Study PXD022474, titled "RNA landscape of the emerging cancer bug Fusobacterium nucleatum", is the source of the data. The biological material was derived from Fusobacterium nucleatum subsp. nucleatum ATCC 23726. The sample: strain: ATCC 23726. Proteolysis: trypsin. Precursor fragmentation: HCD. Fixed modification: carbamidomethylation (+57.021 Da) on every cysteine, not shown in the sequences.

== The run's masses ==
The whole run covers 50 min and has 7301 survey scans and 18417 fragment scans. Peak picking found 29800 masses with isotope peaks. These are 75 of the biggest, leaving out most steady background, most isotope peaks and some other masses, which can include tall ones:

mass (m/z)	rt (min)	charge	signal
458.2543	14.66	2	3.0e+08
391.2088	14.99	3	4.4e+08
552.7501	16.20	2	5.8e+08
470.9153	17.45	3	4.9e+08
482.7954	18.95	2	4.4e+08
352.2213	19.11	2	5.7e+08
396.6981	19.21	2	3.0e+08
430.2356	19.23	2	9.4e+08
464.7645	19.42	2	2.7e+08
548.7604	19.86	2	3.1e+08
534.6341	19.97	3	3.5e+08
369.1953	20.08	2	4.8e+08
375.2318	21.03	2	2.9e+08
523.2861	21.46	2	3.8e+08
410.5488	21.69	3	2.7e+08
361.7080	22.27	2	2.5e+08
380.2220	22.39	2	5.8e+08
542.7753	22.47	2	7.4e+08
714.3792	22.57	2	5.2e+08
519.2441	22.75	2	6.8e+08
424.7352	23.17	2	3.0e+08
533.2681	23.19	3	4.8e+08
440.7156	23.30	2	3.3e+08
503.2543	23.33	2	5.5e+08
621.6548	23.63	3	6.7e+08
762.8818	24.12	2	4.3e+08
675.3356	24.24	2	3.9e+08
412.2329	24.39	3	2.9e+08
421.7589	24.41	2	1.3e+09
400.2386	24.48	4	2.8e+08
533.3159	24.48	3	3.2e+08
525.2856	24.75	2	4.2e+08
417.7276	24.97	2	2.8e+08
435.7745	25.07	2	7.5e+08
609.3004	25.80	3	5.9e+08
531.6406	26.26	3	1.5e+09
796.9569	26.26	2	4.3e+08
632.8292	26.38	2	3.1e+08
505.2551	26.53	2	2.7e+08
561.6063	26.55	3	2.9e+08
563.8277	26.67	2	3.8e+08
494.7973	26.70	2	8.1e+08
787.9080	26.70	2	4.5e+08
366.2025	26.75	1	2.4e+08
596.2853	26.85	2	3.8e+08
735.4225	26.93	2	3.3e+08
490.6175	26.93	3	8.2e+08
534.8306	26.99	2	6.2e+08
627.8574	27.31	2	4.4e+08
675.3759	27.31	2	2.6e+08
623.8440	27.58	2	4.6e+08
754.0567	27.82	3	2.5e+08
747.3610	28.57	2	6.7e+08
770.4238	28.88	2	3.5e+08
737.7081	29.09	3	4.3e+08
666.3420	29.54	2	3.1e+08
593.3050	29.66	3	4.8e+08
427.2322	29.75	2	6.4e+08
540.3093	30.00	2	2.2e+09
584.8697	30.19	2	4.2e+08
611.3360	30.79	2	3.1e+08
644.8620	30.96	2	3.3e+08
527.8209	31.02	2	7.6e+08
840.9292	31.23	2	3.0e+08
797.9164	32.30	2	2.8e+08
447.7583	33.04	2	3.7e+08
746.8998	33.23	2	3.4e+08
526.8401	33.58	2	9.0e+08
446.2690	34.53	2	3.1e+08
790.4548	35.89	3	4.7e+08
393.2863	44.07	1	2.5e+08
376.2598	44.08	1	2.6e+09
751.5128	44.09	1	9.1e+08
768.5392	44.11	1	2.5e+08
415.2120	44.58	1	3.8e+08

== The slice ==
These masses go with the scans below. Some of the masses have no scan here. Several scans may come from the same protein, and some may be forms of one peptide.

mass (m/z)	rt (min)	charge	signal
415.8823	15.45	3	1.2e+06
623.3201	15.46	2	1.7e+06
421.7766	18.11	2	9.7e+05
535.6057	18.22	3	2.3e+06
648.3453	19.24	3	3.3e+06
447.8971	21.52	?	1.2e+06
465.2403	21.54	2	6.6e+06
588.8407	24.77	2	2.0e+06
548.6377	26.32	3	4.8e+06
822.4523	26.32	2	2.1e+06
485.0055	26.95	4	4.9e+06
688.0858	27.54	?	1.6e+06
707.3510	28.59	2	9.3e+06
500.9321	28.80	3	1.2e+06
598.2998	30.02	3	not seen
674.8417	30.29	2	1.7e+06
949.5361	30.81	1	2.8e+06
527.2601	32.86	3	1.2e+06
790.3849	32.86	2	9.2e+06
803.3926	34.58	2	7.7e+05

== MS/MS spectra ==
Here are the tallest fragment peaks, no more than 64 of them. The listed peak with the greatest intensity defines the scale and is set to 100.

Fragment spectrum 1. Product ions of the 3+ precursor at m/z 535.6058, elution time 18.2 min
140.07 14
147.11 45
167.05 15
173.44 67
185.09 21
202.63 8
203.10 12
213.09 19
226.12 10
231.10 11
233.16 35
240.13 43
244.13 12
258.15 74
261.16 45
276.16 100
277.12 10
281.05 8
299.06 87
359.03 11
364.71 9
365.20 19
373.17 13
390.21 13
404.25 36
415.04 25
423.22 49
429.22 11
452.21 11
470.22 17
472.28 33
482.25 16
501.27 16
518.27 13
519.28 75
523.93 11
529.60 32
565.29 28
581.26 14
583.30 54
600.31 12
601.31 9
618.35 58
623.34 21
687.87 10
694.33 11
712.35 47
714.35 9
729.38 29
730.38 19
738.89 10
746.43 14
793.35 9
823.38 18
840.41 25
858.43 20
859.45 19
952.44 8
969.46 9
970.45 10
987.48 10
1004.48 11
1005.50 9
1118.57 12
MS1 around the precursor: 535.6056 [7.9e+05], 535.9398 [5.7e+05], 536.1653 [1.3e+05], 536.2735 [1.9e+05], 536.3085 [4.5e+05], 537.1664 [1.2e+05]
Peak labels: y1 = 147.11 | y2 = 276.16 | y3 = 404.25 | y3^2+ = 202.63 | y4 = 519.28 | y5 = 618.35 | y8 = 1004.48 | y10^2+ = 623.34 | y11^2+ = 687.87 | b2 = 231.10 | b5 = 601.31 | b6 = 730.38 | b8 = 987.48 | y2-H2O = 258.15 | y4-H2O = 501.27 | y6-NH3 = 729.38 | y6-NH3^2+ = 365.20 | y7-NH3 = 858.43 | y7-H2O^2+ = 429.22 | b2-H2O = 213.09 | b4-H2O = 470.22 | b5-H2O = 583.30 | b6-H2O = 712.35 | b8-H2O = 969.46 | b8-NH3 = 970.45 | a2 = 203.10 | prec-H2O^3+ = 529.60 | internal DK = 244.13 | internal DKE = 373.17 | internal TEKI = 472.28
Candidate peptides:
* ETEKIEEQVDKEK, firm, 99%

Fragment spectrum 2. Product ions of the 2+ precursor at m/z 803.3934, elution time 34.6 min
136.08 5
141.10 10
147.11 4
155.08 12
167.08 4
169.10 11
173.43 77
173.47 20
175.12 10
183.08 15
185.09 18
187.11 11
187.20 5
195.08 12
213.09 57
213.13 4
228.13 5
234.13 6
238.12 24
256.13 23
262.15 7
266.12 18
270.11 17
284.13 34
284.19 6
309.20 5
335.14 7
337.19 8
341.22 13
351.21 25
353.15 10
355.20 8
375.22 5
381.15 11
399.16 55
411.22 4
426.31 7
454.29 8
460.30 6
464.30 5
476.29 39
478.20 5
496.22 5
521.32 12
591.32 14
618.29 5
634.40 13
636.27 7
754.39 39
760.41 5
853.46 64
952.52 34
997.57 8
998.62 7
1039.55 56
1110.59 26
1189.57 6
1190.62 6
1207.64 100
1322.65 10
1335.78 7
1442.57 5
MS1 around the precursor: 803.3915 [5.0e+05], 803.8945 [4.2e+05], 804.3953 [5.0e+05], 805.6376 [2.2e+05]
Peak labels: y1 = 175.12 | y2 = 262.15 | y4 = 476.29 | y5 = 591.32 | y6 = 754.39 | y7 = 853.46 | y8 = 952.52 | y9 = 1039.55 | y10 = 1110.59 | y11 = 1207.64 | b2 = 213.09 | b3 = 284.13 | b4 = 399.16 | y11-NH3 = 1190.62 | b2-H2O = 195.08 | b3-H2O = 266.12 | b5-H2O = 478.20 | b7-H2O = 636.27 | a2 = 185.09 | a3 = 256.13 | internal PA-CO = 141.10 | internal PA = 169.10 | internal SV = 187.11 | internal PASV = 355.20 | imm(Y) = 136.08
Candidate peptides:
* [+26.0157]-EGADPASVVYDTLSR, good, 85%

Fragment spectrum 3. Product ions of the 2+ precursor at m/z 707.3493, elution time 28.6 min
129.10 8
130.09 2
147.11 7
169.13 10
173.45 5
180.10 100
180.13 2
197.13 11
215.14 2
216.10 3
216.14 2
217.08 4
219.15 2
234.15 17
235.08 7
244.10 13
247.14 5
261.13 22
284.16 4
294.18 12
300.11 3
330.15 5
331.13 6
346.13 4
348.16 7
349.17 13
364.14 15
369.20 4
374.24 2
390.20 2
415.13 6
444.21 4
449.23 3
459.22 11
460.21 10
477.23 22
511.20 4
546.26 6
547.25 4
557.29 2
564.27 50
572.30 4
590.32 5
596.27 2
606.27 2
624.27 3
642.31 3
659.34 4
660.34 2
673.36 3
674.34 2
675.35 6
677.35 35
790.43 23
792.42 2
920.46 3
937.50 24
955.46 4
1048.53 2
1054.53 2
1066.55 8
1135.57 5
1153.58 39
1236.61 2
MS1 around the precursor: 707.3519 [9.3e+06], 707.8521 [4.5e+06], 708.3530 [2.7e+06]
Peak labels: y1 = 147.11 | y2 = 234.15 | y3 = 349.17 | y4 = 477.23 | y5 = 564.27 | y6 = 677.35 | y7 = 790.43 | y8 = 937.50 | y9 = 1066.55 | y10 = 1153.58 | b2 = 261.13 | b3 = 348.16 | b5 = 624.27 | y1-H2O = 129.10 | y1-NH3 = 130.09 | y2-H2O = 216.14 | y4-H2O = 459.22 | y4-NH3 = 460.21 | y5-H2O = 546.26 | y6-H2O = 659.34 | y9-H2O = 1048.53 | y10-H2O = 1135.57 | y11-CH4SO = 1236.61 | b2-CH4SO = 197.13 | b3-CH4SO = 284.16 | b3-H2O = 330.15 | b5-H2O = 606.27 | b6-CH4SO = 673.36 | a5 = 596.27 | prec-CH4SO^2+ = 675.35 | internal SQ = 216.10 | internal M[+15.9949]S = 235.08 | internal LSQD = 444.21
Candidate peptides:
* LM[+15.9949]SEFLLSQDSK, firm, 99%

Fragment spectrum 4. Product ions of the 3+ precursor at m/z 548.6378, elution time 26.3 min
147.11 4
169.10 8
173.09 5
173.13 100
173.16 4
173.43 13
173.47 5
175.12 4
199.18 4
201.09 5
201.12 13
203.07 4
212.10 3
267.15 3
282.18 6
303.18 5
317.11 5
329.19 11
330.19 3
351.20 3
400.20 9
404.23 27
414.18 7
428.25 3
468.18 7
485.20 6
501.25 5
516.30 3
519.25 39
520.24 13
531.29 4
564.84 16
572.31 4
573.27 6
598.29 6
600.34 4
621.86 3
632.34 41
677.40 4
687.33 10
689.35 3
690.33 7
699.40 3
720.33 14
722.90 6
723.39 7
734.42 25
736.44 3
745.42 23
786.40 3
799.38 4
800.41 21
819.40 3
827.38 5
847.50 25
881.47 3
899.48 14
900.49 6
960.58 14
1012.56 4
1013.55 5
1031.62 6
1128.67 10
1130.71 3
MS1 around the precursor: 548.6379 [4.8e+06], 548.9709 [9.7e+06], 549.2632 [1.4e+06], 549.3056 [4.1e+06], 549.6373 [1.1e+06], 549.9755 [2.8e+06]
Peak labels: y1 = 175.12 | y3 = 303.18 | y4 = 404.23 | y5 = 519.25 | y6 = 632.34 | y7 = 745.42 | b2 = 201.09 | b6 = 572.31 | b7 = 687.33 | b8 = 800.41 | b9 = 899.48 | b10 = 1012.56 | y5-H2O = 501.25 | b9-H2O = 881.47 | a2 = 173.09 | internal KADI = 428.25
Candidate peptides:
* AEATKADIVIIDTAGR, firm, 99%

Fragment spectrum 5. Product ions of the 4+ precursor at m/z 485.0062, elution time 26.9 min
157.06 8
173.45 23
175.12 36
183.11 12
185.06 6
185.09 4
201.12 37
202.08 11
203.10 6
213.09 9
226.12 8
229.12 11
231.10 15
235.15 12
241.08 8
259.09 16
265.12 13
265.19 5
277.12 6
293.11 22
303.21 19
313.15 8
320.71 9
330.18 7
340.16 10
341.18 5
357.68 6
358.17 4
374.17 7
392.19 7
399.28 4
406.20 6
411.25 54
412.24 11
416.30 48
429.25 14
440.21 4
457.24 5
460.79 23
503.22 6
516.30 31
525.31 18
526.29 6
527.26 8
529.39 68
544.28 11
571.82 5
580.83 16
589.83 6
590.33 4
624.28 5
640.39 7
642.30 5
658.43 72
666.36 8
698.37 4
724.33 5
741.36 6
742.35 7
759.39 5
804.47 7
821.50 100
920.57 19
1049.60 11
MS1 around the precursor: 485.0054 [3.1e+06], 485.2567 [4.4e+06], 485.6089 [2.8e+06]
Peak labels: y1 = 175.12 | y2 = 303.21 | y3 = 416.30 | y4 = 529.39 | y4^2+ = 265.19 | y5 = 658.43 | y6 = 821.50 | y6^2+ = 411.25 | y7 = 920.57 | y7^2+ = 460.79 | y8 = 1049.60 | y8^2+ = 525.31 | y9^2+ = 589.83 | b2 = 202.08 | b3 = 330.18 | b4 = 429.25 | b5 = 544.28 | y3-NH3 = 399.28 | y5-H2O^2+ = 320.71 | y6-NH3 = 804.47 | y8-H2O^2+ = 516.30 | y9-H2O^2+ = 580.83 | b2-NH3 = 185.06 | b3-NH3 = 313.15 | b5-NH3 = 527.26 | b7-H2O = 741.36 | b7-NH3 = 742.35 | internal EV-CO = 201.12 | internal TE-CO = 203.10 | internal TE-H2O = 213.09 | internal EV = 229.12 | internal TE = 231.10 | internal EE-H2O = 241.08 | internal EE = 259.09 | internal YE-CO = 265.12 | internal YE = 293.11 | internal EVY-H2O = 374.17 | internal EVY = 392.19 | internal YEI = 406.20 | internal NKVD = 457.24
Candidate peptides:
* SNKVDNTEEVYEILKR, firm, 99%

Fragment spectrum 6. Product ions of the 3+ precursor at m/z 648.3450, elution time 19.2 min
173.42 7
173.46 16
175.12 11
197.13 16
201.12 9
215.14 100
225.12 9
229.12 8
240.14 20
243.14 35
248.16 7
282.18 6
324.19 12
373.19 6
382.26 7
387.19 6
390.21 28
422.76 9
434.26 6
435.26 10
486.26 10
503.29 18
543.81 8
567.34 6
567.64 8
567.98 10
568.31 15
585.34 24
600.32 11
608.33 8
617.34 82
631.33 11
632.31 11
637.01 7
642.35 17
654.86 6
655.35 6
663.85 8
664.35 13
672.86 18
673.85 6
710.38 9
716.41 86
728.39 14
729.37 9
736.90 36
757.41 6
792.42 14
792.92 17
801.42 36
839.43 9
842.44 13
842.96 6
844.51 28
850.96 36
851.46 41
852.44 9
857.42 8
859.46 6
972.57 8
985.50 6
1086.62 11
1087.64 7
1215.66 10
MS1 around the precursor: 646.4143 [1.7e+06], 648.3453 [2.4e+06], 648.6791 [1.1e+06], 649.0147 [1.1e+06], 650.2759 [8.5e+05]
Peak labels: y1 = 175.12 | y3 = 390.21 | y4 = 503.29 | y5 = 617.34 | y6 = 716.41 | y7 = 844.51 | y7^2+ = 422.76 | y8 = 972.57 | y9 = 1086.62 | y9^2+ = 543.81 | y10 = 1215.66 | y10^2+ = 608.33 | y11^2+ = 672.86 | y12^2+ = 736.90 | y13^2+ = 801.42 | y14^2+ = 850.96 | y14^3+ = 567.64 | b2 = 243.14 | b6 = 728.39 | b7 = 857.42 | b11^2+ = 663.85 | y3-NH3 = 373.19 | y5-NH3 = 600.32 | y11-NH3^2+ = 664.35 | y13-H2O^2+ = 792.42 | y13-NH3^2+ = 792.92 | y14-NH3^2+ = 842.44 | b2-H2O = 225.12 | b3-H2O = 324.19 | b6-H2O = 710.38 | b7-H2O = 839.43 | b11-H2O^2+ = 654.86 | b11-NH3^2+ = 655.35 | a2 = 215.14 | prec-H2O^3+ = 642.35 | internal IS = 201.12 | internal VE = 229.12 | internal EKE = 387.19 | internal VEKE = 486.26 | y14^2+ isotope = 851.46
Candidate peptides:
* EIVEKEENQKVNISQR, firm, 99%

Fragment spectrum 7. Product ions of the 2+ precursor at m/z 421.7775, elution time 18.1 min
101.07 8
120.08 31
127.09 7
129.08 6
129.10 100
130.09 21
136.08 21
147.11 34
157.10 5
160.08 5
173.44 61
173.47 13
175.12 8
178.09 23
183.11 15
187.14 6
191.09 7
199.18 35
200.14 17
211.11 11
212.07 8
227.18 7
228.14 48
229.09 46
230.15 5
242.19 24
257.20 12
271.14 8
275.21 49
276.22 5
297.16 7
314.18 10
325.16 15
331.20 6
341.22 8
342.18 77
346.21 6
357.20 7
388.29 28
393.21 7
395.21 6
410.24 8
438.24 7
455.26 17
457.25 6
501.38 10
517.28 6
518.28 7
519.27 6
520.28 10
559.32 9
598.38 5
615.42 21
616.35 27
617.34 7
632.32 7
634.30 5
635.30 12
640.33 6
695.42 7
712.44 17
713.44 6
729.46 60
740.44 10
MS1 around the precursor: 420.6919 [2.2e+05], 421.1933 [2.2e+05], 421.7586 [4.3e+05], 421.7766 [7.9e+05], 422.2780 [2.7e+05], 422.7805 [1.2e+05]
Peak labels: y1 = 147.11 | y2 = 275.21 | y3 = 388.29 | y4 = 501.38 | y5 = 615.42 | y6 = 729.46 | b2 = 228.14 | b3 = 342.18 | b4 = 455.26 | y1-H2O = 129.10 | y1-NH3 = 130.09 | y2-H2O = 257.20 | y6-NH3 = 712.44 | b2-NH3 = 211.11 | b3-NH3 = 325.16 | b4-NH3 = 438.24 | a2 = 200.14 | a3 = 314.18 | internal II-CO = 199.18 | internal II = 227.18 | internal NN = 229.09 | internal IK = 242.19
Candidate peptides:
* INNIIKK, firm, 98%

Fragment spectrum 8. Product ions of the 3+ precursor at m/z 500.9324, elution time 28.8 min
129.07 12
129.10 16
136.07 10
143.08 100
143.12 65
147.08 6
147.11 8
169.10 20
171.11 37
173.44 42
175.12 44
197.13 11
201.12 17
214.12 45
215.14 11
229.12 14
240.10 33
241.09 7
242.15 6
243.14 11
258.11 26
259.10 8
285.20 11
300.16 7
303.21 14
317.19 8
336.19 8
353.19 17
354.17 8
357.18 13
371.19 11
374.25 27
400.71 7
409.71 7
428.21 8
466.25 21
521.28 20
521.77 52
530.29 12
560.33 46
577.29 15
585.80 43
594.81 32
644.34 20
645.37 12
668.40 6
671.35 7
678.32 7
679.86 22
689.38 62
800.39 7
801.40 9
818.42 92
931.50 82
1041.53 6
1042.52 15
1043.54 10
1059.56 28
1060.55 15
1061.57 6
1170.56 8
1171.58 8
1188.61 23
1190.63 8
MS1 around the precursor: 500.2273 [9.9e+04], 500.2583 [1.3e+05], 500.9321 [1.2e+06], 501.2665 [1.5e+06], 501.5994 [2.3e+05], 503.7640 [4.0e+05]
Peak labels: y1 = 175.12 | y2 = 303.21 | y3 = 374.25 | y4 = 560.33 | y5 = 689.38 | y6 = 818.42 | y6^2+ = 409.71 | y7 = 931.50 | y7^2+ = 466.25 | y8 = 1059.56 | y8^2+ = 530.29 | y9 = 1188.61 | y9^2+ = 594.81 | y10^2+ = 644.34 | y11^2+ = 679.86 | b2 = 143.08 | b3 = 214.12 | y5-H2O = 671.35 | y5-H2O^2+ = 336.19 | y6-H2O = 800.39 | y6-NH3 = 801.40 | y6-H2O^2+ = 400.71 | y8-NH3 = 1042.52 | y8-H2O^2+ = 521.28 | y8-NH3^2+ = 521.77 | y9-NH3 = 1171.58 | y9-H2O^2+ = 585.80 | internal AV-CO = 143.12 | internal AV = 171.11 | internal VE-CO = 201.12 | internal LE-CO = 215.14 | internal VE = 229.12 | internal EQ-H2O = 240.10 | internal QL = 242.15 | internal LE = 243.14 | internal EQ = 258.11 | internal AVE = 300.16 | internal EQL-H2O = 353.19 | internal VEQ = 357.18 | internal EQL = 371.19
Candidate peptides:
* AAAVEQLEEWAKR, firm, 99%

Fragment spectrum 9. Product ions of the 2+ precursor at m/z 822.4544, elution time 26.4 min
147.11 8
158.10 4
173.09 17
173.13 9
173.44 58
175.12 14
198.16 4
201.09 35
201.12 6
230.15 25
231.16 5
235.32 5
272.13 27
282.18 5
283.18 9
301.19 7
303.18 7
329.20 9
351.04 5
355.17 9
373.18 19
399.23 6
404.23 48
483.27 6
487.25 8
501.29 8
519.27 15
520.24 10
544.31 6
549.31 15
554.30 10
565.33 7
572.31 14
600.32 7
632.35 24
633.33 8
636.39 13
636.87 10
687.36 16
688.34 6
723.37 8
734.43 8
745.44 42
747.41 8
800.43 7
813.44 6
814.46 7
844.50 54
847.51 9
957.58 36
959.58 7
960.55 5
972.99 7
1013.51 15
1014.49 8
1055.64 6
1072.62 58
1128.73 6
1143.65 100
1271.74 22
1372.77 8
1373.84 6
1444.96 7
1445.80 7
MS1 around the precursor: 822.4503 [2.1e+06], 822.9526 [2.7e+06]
Same neutral mass as scan 4, in a different charge state and at about the same time. Shared peaks include that scan's b6, b8, y1, y3, y4, y5, y6 and y7.
Peak labels: y1 = 175.12 | y3 = 303.18 | y4 = 404.23 | y5 = 519.27 | y6 = 632.35 | y7 = 745.44 | y8 = 844.50 | y9 = 957.58 | y10 = 1072.62 | y11 = 1143.65 | y12 = 1271.74 | y12^2+ = 636.39 | b2 = 201.09 | b3 = 272.13 | b4 = 373.18 | b6 = 572.31 | b8 = 800.43 | y1-NH3 = 158.10 | b4-H2O = 355.17 | b5-H2O = 483.27 | b6-H2O = 554.30 | a2 = 173.09 | a6 = 544.31 | internal TK = 230.15
Candidate peptides:
* AEATKADIVIIDTAGR, firm, 99%

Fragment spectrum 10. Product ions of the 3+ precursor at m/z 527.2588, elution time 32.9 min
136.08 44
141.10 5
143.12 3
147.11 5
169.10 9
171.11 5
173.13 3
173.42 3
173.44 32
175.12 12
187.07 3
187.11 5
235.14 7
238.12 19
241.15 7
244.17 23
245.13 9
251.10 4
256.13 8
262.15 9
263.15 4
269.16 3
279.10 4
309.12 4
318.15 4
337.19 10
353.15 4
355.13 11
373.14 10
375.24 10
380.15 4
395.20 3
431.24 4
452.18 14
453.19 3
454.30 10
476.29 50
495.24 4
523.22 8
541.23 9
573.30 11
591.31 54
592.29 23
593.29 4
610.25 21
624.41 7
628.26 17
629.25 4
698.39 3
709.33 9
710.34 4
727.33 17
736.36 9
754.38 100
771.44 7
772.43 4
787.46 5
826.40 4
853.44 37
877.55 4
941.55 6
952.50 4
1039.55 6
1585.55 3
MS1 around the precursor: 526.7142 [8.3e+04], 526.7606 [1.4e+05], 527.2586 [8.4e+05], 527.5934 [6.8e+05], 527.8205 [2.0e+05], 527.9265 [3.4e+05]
Compared with scan 2, this peptide measures about 26.02 Da lighter. Recurring here: that scan's y1, y2, y4, y5, y6, y7 and y9. Shifted by that mass: that scan's b2 to 187.07, b4 to 373.14.
Peak labels: y1 = 175.12 | y2 = 262.15 | y3 = 375.24 | y4 = 476.29 | y5 = 591.31 | y6 = 754.38 | y7 = 853.44 | y9 = 1039.55 | b2 = 187.07 | b4 = 373.14 | b6 = 541.23 | b7 = 628.26 | b8 = 727.33 | b9 = 826.40 | y2-NH3 = 245.13 | y5-H2O = 573.30 | y6-H2O = 736.36 | b5-H2O = 452.18 | b6-H2O = 523.22 | b7-H2O = 610.25 | b8-H2O = 709.33 | internal PA-CO = 141.10 | internal PA = 169.10 | internal SV = 187.11 | internal PAS-H2O = 238.12 | internal PAS = 256.13 | imm(Y) = 136.08
Candidate peptides:
* EGADPASVVYDTLSR, firm, 99%

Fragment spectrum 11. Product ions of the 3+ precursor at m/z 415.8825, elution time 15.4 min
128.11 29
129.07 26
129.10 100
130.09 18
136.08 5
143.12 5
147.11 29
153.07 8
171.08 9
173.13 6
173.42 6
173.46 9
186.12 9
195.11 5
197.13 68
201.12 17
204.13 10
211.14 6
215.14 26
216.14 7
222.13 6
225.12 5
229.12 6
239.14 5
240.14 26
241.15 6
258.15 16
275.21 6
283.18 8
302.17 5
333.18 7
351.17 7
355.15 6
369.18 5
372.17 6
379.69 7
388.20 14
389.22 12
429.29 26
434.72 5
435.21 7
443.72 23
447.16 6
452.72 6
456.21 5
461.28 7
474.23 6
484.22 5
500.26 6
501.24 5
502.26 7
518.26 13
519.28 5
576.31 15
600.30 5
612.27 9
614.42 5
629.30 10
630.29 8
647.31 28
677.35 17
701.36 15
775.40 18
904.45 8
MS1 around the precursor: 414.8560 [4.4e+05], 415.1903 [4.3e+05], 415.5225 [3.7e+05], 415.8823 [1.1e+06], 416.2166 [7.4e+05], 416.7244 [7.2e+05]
Relative to scan 6, the neutral mass is about 697.39 Da lighter. Moved by the same mass, divided by the ion's charge: scan 6's y9 to 389.22 (y3 here), y9^2+ to 195.11 (y3^2+ here), y10 to 518.26 (y4 here), y12^2+ to 388.20 (y6^2+ here), y13^2+ to 452.72 (y7^2+ here).
Peak labels: y1 = 147.11 | y3 = 389.22 | y3^2+ = 195.11 | y4 = 518.26 | y5 = 647.31 | y6 = 775.40 | y6^2+ = 388.20 | y7 = 904.45 | y7^2+ = 452.72 | y8^2+ = 502.26 | y1-H2O = 129.10 | y1-NH3 = 130.09 | y2-NH3 = 258.15 | y4-H2O = 500.26 | y4-NH3 = 501.24 | y5-H2O = 629.30 | y5-NH3 = 630.29 | y6-NH3^2+ = 379.69 | y7-H2O^2+ = 443.72 | b2-H2O = 225.12 | a2 = 215.14
Candidate peptides:
* EIVEKEENQK, firm, 99%

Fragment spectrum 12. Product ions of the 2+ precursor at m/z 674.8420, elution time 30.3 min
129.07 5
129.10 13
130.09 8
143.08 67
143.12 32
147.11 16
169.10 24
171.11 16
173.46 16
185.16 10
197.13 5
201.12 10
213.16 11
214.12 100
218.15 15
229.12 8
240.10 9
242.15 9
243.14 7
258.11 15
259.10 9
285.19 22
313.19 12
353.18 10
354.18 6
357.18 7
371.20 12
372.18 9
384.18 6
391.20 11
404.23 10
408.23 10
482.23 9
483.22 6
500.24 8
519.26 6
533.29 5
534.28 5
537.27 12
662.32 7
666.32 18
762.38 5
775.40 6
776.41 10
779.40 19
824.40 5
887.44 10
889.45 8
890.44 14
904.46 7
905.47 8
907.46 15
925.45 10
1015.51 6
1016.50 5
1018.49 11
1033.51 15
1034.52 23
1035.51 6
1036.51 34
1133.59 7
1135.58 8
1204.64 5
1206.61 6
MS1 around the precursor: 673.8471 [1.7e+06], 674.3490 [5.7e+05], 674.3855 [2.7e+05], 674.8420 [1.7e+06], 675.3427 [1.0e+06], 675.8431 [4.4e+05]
Compared with scan 8, the neutral mass is about 152.11 Da lighter. Shared peaks include that scan's b2 and b3. Shifted by that mass: that scan's y4 to 408.23 (y3 here), y5 to 537.27 (y4 here), y6 to 666.32 (y5 here), y7 to 779.40 (y6 here), y8 to 907.46 (y7 here).
Peak labels: y1 = 147.11 | y2 = 218.15 | y3 = 408.23 | y4 = 537.27 | y5 = 666.32 | y6 = 779.40 | y7 = 907.46 | y8 = 1036.51 | y9 = 1135.58 | y10 = 1206.61 | b2 = 143.08 | b3 = 214.12 | b4 = 313.19 | y1-H2O = 129.10 | y1-NH3 = 130.09 | y2-NH3 = 201.12 | y3-NH3 = 391.20 | y4-H2O = 519.26 | y6-NH3 = 762.38 | y7-H2O = 889.45 | y7-NH3 = 890.44 | y8-H2O = 1018.49 | a4 = 285.19 | internal AV-CO = 143.12 | internal AV = 171.11 | internal VE = 229.12 | internal EQ-H2O = 240.10 | internal QL = 242.15 | internal LE = 243.14 | internal EQ = 258.11 | internal EE = 259.10 | internal EQL-H2O = 353.18 | internal VEQ = 357.18 | internal EQL = 371.20 | internal LEE = 372.18 | internal EQLE = 500.24
Candidate peptides:
* AAAVEQLEEW[+3.9949]AK, good, 90%

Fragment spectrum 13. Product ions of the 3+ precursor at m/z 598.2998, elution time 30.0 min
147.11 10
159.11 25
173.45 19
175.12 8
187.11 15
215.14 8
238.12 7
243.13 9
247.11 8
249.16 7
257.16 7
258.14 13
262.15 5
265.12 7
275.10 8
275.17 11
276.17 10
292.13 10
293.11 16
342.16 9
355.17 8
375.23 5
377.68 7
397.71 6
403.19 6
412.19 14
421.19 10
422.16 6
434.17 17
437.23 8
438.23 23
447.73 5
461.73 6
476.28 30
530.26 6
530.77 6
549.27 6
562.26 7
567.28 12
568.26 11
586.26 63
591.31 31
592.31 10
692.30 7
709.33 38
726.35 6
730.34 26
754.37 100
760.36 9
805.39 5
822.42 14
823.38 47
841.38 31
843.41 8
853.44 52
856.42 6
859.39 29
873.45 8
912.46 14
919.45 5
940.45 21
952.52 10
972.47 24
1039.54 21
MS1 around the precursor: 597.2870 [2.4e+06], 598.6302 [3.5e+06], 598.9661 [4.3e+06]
Relative to scan 10, this peptide measures about 213.12 Da heavier. Shared peaks include that scan's y1, y2, y3, y4, y5, y6, y7 and y9. Moved by the same mass: that scan's b4 to 586.26 (b6 here), b7 to 841.38 (b9 here), b8 to 940.45 (b10 here).
Peak labels: y1 = 175.12 | y2 = 262.15 | y3 = 375.23 | y4 = 476.28 | y5 = 591.31 | y6 = 754.37 | y7 = 853.44 | y8 = 952.52 | y9 = 1039.54 | b6 = 586.26 | b7^2+ = 342.16 | b8^2+ = 377.68 | b9 = 841.38 | b9^2+ = 421.19 | b10 = 940.45 | b9-H2O = 823.38 | b9-H2O^2+ = 412.19 | b10-H2O^2+ = 461.73 | a10 = 912.46 | internal SV-CO = 159.11 | internal SV = 187.11 | internal TL = 215.14 | internal ASV = 258.14
Candidate peptides:
* GREGADPASVVYDTLSR, firm, 99%
Apparently also in the isolation window: FKFGNDILEYEYQK [z=3] - y1 = 147.11 | y2 = 275.17 | b2 = 276.17 | y3 = 438.23 | y4 = 567.28 | b6 = 709.33 | y5 = 730.34 | b7 = 822.42 | y6 = 859.39

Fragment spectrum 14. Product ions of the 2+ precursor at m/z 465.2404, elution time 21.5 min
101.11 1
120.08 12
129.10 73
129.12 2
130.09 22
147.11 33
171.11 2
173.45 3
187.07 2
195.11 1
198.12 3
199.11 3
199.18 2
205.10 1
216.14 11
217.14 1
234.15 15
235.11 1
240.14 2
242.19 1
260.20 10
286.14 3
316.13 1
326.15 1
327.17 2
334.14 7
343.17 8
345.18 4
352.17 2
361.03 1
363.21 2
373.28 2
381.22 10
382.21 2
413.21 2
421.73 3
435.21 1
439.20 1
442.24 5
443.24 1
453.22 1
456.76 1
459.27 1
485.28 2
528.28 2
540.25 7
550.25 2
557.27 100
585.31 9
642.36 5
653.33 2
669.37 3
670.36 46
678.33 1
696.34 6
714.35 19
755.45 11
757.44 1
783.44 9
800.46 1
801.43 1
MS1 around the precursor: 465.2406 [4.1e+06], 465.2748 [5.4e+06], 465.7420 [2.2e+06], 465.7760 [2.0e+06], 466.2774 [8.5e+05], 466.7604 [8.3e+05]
Peak labels: y1 = 147.11 | y2 = 234.15 | y3 = 381.22 | y4 = 528.28 | y5 = 585.31 | y6 = 714.35 | y7^2+ = 421.73 | b2 = 216.14 | b3 = 345.18 | b6 = 696.34 | y1-H2O = 129.10 | y1-NH3 = 130.09 | y3-H2O = 363.21 | y7-NH3^2+ = 413.21 | b2-H2O = 198.12 | b2-NH3 = 199.11 | b3-H2O = 327.17 | b6-H2O = 678.33 | internal EGF-H2O = 316.13 | internal EGF = 334.14 | internal GFF = 352.17 | imm(K) = 101.11 | imm(F) = 120.08
Candidate peptides:
* SKEGFFSK, firm, 99%
Apparently also in the isolation window: RADVDIIK [z=2] - y2 = 260.20 | b3 = 343.17 | y3 = 373.28 | b4 = 442.24 | b5 = 557.27 | b6 = 670.36 | b7 = 783.44

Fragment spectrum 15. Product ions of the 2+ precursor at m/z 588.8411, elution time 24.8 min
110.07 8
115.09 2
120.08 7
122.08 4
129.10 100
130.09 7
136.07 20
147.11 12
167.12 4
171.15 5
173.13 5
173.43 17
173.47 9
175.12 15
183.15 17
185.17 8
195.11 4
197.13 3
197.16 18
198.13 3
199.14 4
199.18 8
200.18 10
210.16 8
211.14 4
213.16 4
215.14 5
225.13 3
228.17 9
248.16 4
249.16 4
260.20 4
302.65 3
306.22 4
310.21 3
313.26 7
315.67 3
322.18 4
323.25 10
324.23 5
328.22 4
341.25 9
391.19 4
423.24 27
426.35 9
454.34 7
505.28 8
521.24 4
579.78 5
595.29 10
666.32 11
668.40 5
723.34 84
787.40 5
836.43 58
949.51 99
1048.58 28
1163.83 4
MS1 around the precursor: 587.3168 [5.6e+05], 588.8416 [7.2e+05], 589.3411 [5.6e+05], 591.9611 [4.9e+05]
Peak labels: y1 = 175.12 | y2 = 322.18 | y3 = 423.24 | y5 = 595.29 | y6 = 666.32 | y7 = 723.34 | y8 = 836.43 | y9 = 949.51 | y10 = 1048.58 | b2 = 228.17 | b3 = 341.25 | b4 = 454.34 | y4-NH3 = 521.24 | b2-H2O = 210.16 | b2-NH3 = 211.14 | b3-H2O = 323.25 | a2 = 200.18 | a3 = 313.26 | a4 = 426.35 | internal VL-CO = 185.17 | internal VL = 213.16 | imm(F) = 120.08
Candidate peptides:
* KVLLGAGDTFR, firm, 99%

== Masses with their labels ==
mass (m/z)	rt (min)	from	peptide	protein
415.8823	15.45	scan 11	EIVEKEENQK	ftsY
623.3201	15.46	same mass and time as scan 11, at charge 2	EIVEKEENQK	ftsY
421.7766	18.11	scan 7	INNIIKK	ftsY
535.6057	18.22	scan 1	ETEKIEEQVDKEK	ftsY
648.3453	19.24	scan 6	EIVEKEENQKVNISQR	ftsY
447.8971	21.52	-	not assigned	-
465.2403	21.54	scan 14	SKEGFFSK	ftsY
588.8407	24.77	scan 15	KVLLGAGDTFR	ftsY
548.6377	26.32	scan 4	AEATKADIVIIDTAGR	ftsY
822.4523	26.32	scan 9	AEATKADIVIIDTAGR	ftsY
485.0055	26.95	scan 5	SNKVDNTEEVYEILKR	ftsY
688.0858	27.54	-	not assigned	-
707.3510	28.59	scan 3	LM[+15.9949]SEFLLSQDSK	ftsY
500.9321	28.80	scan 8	AAAVEQLEEWAKR	ftsY
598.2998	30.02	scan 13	GREGADPASVVYDTLSR	ftsY
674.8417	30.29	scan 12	AAAVEQLEEW[+3.9949]AK	ftsY
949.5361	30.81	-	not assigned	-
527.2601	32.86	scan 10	EGADPASVVYDTLSR	ftsY
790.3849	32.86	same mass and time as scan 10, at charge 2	EGADPASVVYDTLSR	ftsY
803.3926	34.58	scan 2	[+26.0157]-EGADPASVVYDTLSR	ftsY

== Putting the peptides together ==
- Scans 1, 2, 3, 4, 5, 6, 7, 8, 9, 10, 11, 12, 13, 14 and 15: 13 peptides of Signal recognition particle receptor FtsY (ftsY, D5RCM6). These scans cover residues 12-40, 44-51, 97-124, 162-185, 193-225 and 239-245 of its 333 residues.